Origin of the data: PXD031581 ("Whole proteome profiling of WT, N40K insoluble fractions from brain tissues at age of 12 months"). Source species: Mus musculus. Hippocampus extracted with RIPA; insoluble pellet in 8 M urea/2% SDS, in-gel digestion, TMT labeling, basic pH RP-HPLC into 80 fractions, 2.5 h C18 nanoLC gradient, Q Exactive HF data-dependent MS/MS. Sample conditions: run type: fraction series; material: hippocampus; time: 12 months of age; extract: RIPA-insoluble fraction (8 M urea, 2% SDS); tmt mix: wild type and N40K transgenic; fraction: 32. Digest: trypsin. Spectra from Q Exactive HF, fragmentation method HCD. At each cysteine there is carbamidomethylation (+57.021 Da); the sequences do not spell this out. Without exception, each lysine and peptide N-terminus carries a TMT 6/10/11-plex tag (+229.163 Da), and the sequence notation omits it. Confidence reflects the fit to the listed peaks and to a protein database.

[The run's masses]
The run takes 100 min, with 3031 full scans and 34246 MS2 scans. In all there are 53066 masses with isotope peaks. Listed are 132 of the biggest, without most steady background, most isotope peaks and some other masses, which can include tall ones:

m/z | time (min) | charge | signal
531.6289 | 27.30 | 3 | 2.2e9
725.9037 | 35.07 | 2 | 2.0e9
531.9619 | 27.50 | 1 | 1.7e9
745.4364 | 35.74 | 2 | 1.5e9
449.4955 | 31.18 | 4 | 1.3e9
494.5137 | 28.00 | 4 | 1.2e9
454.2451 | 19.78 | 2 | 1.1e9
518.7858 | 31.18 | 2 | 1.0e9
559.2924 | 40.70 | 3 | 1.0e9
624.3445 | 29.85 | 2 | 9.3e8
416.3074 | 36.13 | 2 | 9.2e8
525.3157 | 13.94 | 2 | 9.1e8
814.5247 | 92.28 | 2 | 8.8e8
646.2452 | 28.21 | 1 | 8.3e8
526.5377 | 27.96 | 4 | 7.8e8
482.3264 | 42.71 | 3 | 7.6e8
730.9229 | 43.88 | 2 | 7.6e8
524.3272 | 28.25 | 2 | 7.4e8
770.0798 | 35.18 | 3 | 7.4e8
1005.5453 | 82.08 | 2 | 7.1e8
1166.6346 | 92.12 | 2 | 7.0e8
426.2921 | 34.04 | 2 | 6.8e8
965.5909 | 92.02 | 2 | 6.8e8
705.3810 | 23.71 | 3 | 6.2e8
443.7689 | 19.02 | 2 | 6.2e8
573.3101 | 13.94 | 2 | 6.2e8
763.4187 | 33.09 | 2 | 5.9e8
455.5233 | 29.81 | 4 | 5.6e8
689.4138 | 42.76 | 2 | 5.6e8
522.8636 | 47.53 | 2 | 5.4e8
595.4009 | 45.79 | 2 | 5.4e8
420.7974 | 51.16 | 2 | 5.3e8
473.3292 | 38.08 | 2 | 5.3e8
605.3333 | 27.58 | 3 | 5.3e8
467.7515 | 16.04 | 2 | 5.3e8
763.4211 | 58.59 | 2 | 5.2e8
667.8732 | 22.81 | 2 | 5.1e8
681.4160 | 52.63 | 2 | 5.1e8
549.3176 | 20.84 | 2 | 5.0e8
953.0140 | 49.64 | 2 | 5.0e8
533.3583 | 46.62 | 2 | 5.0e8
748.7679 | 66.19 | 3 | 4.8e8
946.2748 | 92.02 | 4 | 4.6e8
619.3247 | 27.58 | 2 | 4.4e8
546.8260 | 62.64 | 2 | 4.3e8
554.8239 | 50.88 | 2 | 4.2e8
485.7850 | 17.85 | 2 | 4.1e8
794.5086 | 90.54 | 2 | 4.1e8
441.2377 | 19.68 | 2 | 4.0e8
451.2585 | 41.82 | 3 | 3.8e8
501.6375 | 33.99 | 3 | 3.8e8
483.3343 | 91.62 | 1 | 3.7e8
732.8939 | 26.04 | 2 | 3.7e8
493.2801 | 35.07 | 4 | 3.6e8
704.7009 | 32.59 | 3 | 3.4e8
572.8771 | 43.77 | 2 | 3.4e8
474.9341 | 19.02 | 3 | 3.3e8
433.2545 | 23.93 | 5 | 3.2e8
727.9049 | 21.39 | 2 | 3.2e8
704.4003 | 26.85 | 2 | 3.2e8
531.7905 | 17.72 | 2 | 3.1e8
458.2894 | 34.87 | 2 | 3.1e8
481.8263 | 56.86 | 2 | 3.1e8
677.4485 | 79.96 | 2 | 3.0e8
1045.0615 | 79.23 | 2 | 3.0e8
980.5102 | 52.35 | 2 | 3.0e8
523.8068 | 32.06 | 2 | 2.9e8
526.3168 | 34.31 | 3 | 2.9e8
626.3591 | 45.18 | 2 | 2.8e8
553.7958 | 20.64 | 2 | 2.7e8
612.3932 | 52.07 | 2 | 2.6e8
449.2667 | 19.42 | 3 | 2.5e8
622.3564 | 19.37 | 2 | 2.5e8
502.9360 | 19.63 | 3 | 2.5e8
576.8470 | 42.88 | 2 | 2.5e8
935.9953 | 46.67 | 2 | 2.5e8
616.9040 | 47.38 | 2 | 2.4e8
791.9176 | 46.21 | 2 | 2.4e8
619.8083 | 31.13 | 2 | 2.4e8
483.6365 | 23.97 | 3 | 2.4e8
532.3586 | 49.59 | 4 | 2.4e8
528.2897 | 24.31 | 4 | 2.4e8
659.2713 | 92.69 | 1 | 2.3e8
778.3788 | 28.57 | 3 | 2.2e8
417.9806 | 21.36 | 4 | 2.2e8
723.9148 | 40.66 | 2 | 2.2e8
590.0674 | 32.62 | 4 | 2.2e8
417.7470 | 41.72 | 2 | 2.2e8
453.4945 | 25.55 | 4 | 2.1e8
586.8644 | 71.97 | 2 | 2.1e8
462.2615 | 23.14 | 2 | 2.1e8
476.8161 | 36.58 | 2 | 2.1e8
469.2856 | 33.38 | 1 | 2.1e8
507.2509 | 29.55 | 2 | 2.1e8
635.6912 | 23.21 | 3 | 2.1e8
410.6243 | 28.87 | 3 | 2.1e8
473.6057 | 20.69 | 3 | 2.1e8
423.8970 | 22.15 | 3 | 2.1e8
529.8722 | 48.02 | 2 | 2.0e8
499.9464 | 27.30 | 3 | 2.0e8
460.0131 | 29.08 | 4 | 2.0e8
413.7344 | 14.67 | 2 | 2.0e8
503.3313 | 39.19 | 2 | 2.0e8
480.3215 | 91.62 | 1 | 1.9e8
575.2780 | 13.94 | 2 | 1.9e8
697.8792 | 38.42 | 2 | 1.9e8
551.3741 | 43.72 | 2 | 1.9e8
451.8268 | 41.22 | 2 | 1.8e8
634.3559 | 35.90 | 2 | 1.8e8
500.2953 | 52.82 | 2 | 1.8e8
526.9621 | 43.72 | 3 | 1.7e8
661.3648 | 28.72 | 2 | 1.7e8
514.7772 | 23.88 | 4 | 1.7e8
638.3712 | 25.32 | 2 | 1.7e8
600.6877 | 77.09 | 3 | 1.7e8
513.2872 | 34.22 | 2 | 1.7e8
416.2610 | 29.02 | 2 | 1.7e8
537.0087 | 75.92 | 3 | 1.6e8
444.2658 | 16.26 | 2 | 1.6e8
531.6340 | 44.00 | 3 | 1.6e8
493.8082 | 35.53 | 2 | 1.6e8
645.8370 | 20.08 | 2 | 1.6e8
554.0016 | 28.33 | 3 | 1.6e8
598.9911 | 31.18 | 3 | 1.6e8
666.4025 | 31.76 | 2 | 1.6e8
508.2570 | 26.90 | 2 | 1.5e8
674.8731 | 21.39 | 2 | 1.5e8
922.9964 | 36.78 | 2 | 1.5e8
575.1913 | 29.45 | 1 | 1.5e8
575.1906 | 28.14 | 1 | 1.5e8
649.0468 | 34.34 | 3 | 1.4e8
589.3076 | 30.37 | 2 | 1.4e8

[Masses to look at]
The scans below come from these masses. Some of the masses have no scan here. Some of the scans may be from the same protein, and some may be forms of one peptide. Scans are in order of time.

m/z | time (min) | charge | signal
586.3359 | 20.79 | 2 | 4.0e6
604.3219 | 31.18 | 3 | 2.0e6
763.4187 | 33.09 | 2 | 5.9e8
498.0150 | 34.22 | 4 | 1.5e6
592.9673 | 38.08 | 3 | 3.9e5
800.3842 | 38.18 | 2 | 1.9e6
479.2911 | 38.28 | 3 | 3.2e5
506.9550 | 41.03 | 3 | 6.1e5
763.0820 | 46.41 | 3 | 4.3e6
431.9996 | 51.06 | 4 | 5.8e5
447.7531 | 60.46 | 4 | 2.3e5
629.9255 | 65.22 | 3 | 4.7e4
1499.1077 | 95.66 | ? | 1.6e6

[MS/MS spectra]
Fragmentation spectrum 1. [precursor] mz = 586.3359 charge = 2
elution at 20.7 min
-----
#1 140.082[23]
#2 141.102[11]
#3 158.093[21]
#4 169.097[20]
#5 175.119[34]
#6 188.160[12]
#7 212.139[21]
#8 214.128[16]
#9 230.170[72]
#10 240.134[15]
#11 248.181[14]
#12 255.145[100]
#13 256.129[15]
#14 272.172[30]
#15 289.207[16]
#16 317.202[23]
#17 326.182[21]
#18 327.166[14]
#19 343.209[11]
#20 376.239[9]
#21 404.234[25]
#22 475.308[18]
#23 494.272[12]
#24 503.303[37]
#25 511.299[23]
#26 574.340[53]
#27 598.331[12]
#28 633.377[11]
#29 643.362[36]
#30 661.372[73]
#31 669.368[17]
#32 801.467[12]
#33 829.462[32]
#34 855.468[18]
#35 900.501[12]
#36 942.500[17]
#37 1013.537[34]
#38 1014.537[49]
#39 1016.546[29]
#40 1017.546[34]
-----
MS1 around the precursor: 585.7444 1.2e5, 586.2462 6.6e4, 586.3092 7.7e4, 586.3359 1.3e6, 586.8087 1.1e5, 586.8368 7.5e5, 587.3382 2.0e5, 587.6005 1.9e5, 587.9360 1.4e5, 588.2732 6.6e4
Fragment annotation: 175.119 -> y1 +R, 272.172 -> y2 +P, 343.209 -> y3 +A, 511.299 -> y5 +PA, 598.331 -> y6 +S, 669.368 -> y7 +A, 855.468 -> y9 +SV, 317.202 -> b1 +S, 404.234 -> b2 +S, 503.303 -> b3 +V, 574.340 -> b4 +A, 661.372 -> b5 +S, 829.462 -> b7 +PA, 900.501 -> b8 +A, 158.093 -> y1-17, 255.145 -> y2-17, 326.182 -> y3-17, 494.272 -> y5-17, 643.362 -> b5-18, 289.207 -> a1, 376.239 -> a2, 475.308 -> a3, 633.377 -> a5, 801.467 -> a7, 141.102 -> internal PA-28, 169.097 -> internal PA, 240.134 -> internal PAA, 256.129 -> internal ASP, 327.166 -> internal ASPA, 230.170 -> whole tag
Assignment: SSVASPAAPR, firm, 99%
From: Small ribosomal subunit protein mS35 (Mrps35, Q8BJZ4)

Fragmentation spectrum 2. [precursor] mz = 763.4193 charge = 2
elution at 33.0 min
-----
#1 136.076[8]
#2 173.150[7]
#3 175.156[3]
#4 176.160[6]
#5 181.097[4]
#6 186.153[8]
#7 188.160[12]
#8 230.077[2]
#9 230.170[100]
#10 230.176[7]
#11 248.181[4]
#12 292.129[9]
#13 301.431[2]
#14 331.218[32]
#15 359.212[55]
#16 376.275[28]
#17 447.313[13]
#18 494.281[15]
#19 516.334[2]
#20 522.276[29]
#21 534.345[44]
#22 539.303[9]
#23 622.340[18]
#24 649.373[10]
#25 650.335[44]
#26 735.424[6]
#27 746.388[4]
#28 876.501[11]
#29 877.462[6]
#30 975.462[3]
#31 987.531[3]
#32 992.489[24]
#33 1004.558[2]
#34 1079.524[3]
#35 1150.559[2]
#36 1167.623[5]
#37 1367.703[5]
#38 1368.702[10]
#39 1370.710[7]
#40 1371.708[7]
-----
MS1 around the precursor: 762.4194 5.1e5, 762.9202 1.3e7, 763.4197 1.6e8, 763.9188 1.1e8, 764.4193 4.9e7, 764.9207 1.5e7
Fragment annotation: 376.275 -> y1 +K, 447.313 -> y2 +A, 534.345 -> y3 +S, 649.373 -> y4 +D, 876.501 -> y6 +LN, 1004.558 -> y7 +Q, 1167.623 -> y8 +Y, 359.212 -> b1 +E, 522.276 -> b2 +Y, 650.335 -> b3 +Q, 877.462 -> b5 +LN, 992.489 -> b6 +D, 1079.524 -> b7 +S, 1150.559 -> b8 +A, 516.334 -> y3-18, 987.531 -> y7-17, 746.388 -> b4-17, 975.462 -> b6-17, 331.218 -> a1, 494.281 -> a2, 622.340 -> a3, 230.077 -> internal ND, 292.129 -> internal YQ, 136.076 -> imm. Y, 230.170 -> whole tag
Assignment: EYQLNDSAK, firm, 99%
From: Guanine nucleotide-binding protein G(o) subunit alpha (Gnao1, P18872)

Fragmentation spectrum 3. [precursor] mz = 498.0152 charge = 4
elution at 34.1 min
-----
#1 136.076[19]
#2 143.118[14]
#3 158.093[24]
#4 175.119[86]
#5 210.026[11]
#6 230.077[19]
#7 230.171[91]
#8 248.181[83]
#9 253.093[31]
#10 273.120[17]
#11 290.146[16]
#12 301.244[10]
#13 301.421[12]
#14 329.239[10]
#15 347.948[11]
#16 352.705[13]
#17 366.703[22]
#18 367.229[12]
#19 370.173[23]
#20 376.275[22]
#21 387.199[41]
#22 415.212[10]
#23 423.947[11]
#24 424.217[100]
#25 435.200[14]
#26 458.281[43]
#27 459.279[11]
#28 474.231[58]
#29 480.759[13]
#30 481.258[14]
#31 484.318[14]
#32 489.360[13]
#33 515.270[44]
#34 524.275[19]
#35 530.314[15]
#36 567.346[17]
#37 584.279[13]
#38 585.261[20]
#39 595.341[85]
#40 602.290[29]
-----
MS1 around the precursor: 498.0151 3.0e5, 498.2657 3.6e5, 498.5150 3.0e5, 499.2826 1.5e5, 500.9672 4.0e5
Fragment annotation: 175.119 -> y1 +R, 290.146 -> y2 +D, 387.199 -> y3 +P, 474.231 -> y4 +S, 602.290 -> y5 +Q, 515.270 -> y10(2+), 329.239 -> b1 +V, 458.281 -> b2 +E, 595.341 -> b3 +H, 366.703 -> b4(2+) +H, 424.217 -> b5(2+) +D, 480.759 -> b6(2+) +L, 524.275 -> b7(2+) +S, 158.093 -> y1-17, 273.120 -> y2-17, 370.173 -> y3-17, 584.279 -> y5-18, 585.261 -> y5-17, 415.212 -> b5-18(2+), 301.244 -> a1, 567.346 -> a3, 253.093 -> internal HD, 230.171 -> whole tag, 481.258 -> b6(2+) isotope
Assignment: VEHHDLSVAGLQSPDR, firm, 99%
From: Rho guanine nucleotide exchange factor 12 (Arhgef12, Q8R4H2)

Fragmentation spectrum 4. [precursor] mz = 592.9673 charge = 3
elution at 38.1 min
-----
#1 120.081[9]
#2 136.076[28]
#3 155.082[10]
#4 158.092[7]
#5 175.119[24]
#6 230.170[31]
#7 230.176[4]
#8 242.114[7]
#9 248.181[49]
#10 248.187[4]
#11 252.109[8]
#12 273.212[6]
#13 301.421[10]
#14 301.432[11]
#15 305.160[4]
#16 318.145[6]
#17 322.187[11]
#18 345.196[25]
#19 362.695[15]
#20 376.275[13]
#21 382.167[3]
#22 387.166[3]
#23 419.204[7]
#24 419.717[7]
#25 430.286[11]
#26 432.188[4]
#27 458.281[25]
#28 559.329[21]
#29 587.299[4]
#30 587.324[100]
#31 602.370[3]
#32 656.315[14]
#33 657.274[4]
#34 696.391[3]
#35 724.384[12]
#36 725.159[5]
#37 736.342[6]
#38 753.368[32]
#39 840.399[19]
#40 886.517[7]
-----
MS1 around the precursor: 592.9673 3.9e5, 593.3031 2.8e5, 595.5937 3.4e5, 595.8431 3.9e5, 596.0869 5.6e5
Fragment annotation: 175.119 -> y1 +R, 322.187 -> y2 +F, 656.315 -> y5 +GYN, 753.368 -> y6 +P, 840.399 -> y7 +S, 345.196 -> b1 +D, 458.281 -> b2 +L, 587.324 -> b3 +E, 724.384 -> b4 +H, 362.695 -> b4(2+), 419.717 -> b5(2+) +N, 158.092 -> y1-17, 305.160 -> y2-17, 419.204 -> y3-17, 736.342 -> y6-17, 430.286 -> a2, 559.329 -> a3, 696.391 -> a4, 155.082 -> internal PG, 242.114 -> internal SPG, 252.109 -> internal HN, 318.145 -> internal PGY, 432.188 -> internal PGYN, 120.081 -> imm. F, 136.076 -> imm. Y, 230.170 -> whole tag
Assignment: DLEHNVSPGYNFR, firm, 99%
From: P2X purinoceptor 4 (P2rx4, Q9JJX6)

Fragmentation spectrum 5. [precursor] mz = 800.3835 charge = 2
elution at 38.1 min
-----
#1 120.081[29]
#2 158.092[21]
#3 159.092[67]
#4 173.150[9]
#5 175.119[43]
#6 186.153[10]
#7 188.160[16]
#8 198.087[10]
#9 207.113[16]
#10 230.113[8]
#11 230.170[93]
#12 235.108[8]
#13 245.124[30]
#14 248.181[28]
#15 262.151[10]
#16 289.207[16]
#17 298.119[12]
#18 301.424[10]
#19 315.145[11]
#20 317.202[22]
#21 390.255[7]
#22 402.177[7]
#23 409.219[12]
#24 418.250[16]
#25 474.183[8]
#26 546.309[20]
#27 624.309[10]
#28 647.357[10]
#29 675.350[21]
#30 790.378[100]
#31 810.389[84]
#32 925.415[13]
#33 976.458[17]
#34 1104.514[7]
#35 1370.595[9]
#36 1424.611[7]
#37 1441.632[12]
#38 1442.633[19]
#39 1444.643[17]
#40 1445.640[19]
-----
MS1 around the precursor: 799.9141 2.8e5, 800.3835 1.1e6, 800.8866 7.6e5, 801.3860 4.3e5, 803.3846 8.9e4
Fragment annotation: 175.119 -> y1 +R, 262.151 -> y2 +S, 409.219 -> y3 +F, 624.309 -> y5 +QS, 810.389 -> y6 +W, 925.415 -> y7 +D, 317.202 -> b1 +S, 418.250 -> b2 +T, 546.309 -> b3 +Q, 675.350 -> b4 +E, 790.378 -> b5 +D, 976.458 -> b6 +W, 1104.514 -> b7 +Q, 158.092 -> y1-17, 245.124 -> y2-17, 289.207 -> a1, 390.255 -> a2, 647.357 -> a4, 207.113 -> internal SF-28, 230.113 -> internal TQ, 235.108 -> internal SF, 315.145 -> internal WQ, 402.177 -> internal WQS, 474.183 -> internal TQED, 120.081 -> imm. F, 159.092 -> imm. W, 230.170 -> whole tag
Assignment: STQEDWQSFSR, firm, 99%
From: Rho guanine nucleotide exchange factor 12 (Arhgef12, Q8R4H2)

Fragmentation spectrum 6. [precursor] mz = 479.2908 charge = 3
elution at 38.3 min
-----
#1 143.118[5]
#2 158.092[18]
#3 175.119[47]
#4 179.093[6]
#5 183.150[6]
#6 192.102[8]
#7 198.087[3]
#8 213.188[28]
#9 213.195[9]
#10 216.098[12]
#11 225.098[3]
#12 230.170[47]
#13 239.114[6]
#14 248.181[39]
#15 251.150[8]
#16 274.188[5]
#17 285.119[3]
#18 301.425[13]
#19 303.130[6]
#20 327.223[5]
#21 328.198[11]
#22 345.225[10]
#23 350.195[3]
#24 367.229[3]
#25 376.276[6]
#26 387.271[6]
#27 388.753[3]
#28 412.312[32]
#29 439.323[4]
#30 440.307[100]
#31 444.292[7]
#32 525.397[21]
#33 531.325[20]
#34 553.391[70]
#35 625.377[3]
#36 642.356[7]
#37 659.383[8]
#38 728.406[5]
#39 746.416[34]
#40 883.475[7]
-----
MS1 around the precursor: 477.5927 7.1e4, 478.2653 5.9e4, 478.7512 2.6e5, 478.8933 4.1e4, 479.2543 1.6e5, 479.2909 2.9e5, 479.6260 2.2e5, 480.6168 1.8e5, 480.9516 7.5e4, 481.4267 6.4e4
Fragment annotation: 175.119 -> y1 +R, 345.225 -> y3 +GL, 444.292 -> y4 +V, 531.325 -> y5 +S, 659.383 -> y6 +Q, 746.416 -> y7 +S, 883.475 -> y8 +H, 327.223 -> b1 +P, 440.307 -> b2 +L, 553.391 -> b3 +L, 158.092 -> y1-17, 328.198 -> y3-17, 642.356 -> y6-17, 728.406 -> y7-18, 412.312 -> a2, 525.397 -> a3, 198.087 -> internal SQ-18, 216.098 -> internal SQ, 225.098 -> internal HS, 251.150 -> internal LH, 285.119 -> internal SQS-18, 303.130 -> internal SQS, 230.170 -> whole tag
Assignment: PLLHSQSVGLR, firm, 99%
From: Protein TANC2 (Tanc2, A2A690)

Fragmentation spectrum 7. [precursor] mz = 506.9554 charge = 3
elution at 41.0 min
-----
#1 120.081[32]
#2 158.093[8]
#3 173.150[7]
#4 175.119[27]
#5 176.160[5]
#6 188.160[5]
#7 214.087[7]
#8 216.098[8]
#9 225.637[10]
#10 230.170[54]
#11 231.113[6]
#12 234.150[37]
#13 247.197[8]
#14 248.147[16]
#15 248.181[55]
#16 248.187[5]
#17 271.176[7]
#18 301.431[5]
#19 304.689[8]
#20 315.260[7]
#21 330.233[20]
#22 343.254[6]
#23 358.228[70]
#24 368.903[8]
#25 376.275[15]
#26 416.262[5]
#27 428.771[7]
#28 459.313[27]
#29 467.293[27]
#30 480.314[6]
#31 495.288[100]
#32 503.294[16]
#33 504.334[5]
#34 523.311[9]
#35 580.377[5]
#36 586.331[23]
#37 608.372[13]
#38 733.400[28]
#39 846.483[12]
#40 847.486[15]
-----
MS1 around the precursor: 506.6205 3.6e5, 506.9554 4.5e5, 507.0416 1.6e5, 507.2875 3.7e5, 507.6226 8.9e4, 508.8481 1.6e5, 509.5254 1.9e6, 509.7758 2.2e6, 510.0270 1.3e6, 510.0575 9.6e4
Fragment annotation: 175.119 -> y1 +R, 416.262 -> y3 +QI, 503.294 -> y4 +S, 358.228 -> b1 +Q, 495.288 -> b2 +H, 248.147 -> b2(2+), 608.372 -> b3 +L, 304.689 -> b3(2+), 158.093 -> y1-17, 271.176 -> y2-17, 586.331 -> y5-64, 733.400 -> y6-64, 846.483 -> y7-64, 330.233 -> a1, 467.293 -> a2, 580.377 -> a3, 216.098 -> internal SQ, 120.081 -> imm. F, 230.170 -> whole tag, 847.486 -> y7-64 isotope
Assignment: QHLLFM[Oxidation]SQIR isolated at M+1, firm, 99%
From: Kinesin light chain 2 (Klc2, O88448)

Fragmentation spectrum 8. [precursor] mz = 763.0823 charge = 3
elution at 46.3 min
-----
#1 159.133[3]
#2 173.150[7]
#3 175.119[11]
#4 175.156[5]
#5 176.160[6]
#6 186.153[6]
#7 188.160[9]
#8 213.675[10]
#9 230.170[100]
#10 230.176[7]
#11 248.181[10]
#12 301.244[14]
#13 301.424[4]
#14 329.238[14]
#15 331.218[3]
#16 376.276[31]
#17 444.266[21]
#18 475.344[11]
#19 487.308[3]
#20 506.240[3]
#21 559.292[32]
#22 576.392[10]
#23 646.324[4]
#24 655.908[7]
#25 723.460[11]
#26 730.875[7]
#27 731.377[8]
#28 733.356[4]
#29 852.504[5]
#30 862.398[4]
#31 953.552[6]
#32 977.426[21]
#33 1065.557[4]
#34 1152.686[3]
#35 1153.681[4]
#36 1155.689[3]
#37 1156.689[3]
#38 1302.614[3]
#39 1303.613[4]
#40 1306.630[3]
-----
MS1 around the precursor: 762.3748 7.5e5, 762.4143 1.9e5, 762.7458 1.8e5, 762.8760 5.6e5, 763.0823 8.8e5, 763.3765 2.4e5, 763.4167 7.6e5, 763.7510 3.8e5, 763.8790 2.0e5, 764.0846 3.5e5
Fragment annotation: 376.276 -> y1 +K, 475.344 -> y2 +V, 576.392 -> y3 +T, 723.460 -> y4 +F, 852.504 -> y5 +E, 953.552 -> y6 +T, 655.908 -> y7(2+) +K, 329.238 -> b1 +V, 444.266 -> b2 +D, 559.292 -> b3 +D, 646.324 -> b4 +S, 733.356 -> b5 +S, 862.398 -> b6 +E, 977.426 -> b7 +D, 301.244 -> a1, 230.170 -> whole tag
Assignment: VDDSSEDKTEFTVK, firm, 99%
From: Alanine--tRNA ligase, cytoplasmic (Aars1, Q8BGQ7)

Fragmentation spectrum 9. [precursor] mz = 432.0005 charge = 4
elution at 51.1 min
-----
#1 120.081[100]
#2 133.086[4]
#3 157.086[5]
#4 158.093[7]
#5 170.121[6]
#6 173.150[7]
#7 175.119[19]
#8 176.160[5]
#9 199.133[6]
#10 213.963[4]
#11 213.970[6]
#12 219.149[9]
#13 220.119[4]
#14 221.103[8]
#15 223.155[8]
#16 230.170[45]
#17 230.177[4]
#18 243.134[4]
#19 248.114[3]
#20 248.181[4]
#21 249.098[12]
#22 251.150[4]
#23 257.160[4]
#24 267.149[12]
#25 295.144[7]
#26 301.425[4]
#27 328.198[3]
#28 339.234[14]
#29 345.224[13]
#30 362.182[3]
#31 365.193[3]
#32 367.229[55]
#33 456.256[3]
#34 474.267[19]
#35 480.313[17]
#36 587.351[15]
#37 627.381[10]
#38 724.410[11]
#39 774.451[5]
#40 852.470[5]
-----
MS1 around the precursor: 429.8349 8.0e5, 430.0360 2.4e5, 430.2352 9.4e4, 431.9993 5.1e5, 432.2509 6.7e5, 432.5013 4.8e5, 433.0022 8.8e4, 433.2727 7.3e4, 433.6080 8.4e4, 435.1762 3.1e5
Fragment annotation: 175.119 -> y1 +R, 345.224 -> y3 +AV, 474.267 -> y4 +E, 587.351 -> y5 +I, 724.410 -> y6 +H, 852.470 -> y7 +Q, 367.229 -> b1 +H, 480.313 -> b2 +I, 627.381 -> b3 +F, 774.451 -> b4 +F, 158.093 -> y1-17, 257.160 -> y2-17, 328.198 -> y3-17, 456.256 -> y4-18, 339.234 -> a1, 223.155 -> internal HI-28, 243.134 -> internal IE, 251.150 -> internal HI, 267.149 -> internal FF-28, 295.144 -> internal FF, 365.193 -> internal VQH, 120.081 -> imm. F, 230.170 -> whole tag
Assignment: HIFFVQHIEAVR, firm, 99%
From: 1-phosphatidylinositol 4,5-bisphosphate phosphodiesterase delta-3 (Plcd3, Q8K2J0)

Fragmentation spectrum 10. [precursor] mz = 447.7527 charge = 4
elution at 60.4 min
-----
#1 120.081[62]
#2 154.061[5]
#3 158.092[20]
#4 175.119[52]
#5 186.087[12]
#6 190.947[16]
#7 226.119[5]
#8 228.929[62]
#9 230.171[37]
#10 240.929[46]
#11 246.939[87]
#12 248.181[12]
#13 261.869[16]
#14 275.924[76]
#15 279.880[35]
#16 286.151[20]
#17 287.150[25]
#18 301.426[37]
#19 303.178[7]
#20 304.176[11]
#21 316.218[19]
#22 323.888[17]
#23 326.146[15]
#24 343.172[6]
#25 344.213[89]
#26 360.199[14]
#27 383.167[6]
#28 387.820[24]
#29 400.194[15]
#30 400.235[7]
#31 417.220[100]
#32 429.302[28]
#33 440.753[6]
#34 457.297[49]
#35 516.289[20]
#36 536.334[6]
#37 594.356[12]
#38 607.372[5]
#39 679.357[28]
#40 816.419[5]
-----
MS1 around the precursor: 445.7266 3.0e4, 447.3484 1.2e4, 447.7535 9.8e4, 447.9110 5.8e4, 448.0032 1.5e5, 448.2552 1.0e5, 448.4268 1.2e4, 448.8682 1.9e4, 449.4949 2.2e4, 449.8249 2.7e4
Fragment annotation: 175.119 -> y1 +R, 303.178 -> y2 +Q, 360.199 -> y3 +G, 417.220 -> y4 +G, 516.289 -> y5 +V, 344.213 -> b1 +N, 457.297 -> b2 +L, 594.356 -> b3 +H, 158.092 -> y1-17, 286.151 -> y2-17, 343.172 -> y3-17, 400.194 -> y4-17, 440.753 -> b5-17(2+), 316.218 -> a1, 429.302 -> a2, 186.087 -> internal GQ, 304.176 -> internal FR, 120.081 -> imm. F, 230.171 -> whole tag
Assignment: NLHFRLFDVGGQR, firm, 99%
From: Guanine nucleotide-binding protein G(o) subunit alpha (Gnao1, P18872)

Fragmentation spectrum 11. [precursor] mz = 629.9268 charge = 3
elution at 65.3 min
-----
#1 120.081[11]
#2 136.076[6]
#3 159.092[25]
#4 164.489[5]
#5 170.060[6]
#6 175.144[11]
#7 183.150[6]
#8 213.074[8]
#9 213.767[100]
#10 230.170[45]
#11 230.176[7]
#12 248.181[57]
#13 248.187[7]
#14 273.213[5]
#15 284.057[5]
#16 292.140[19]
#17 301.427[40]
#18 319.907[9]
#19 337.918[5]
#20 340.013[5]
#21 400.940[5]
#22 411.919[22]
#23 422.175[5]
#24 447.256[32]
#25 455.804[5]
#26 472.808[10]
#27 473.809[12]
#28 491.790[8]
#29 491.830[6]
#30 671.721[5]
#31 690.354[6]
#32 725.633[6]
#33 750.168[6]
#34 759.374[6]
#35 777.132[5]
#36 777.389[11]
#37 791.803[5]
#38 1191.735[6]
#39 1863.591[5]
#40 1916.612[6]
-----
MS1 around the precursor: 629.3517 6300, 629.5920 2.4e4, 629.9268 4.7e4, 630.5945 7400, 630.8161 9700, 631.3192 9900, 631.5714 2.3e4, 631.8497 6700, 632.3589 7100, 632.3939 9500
Fragment annotation: nothing assigned
Assignment: no reliable match

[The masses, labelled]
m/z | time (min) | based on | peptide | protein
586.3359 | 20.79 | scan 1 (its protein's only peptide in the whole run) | SSVASPAAPR | Mrps35 (rests on one peptide)
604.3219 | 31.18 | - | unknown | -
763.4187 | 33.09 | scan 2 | EYQLNDSAK | Gnao1
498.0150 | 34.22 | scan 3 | VEHHDLSVAGLQSPDR | Arhgef12
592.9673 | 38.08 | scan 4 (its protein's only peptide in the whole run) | DLEHNVSPGYNFR | P2rx4 (rests on one peptide)
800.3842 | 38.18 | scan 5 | STQEDWQSFSR | Arhgef12
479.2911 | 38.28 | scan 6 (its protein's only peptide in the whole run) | PLLHSQSVGLR | Tanc2 (rests on one peptide)
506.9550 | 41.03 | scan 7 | QHLLFM[Oxidation]SQIR isolated at M+1 | Klc2
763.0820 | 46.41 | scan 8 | VDDSSEDKTEFTVK | Aars1
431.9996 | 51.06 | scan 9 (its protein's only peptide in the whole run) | HIFFVQHIEAVR | Plcd3 (rests on one peptide)
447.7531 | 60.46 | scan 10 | NLHFRLFDVGGQR | Gnao1
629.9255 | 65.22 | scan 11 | unknown | -
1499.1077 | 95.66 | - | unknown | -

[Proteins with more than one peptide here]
- Scans 2 and 10: 2 peptides of Guanine nucleotide-binding protein G(o) subunit alpha (Gnao1, P18872). These scans cover residues 146-154 and 194-206 of its 354 residues.
- Scans 3 and 5: 2 peptides of Rho guanine nucleotide exchange factor 12 (Arhgef12, Q8R4H2). These scans cover residues 1164-1179 and 1273-1283 of its 1543 residues.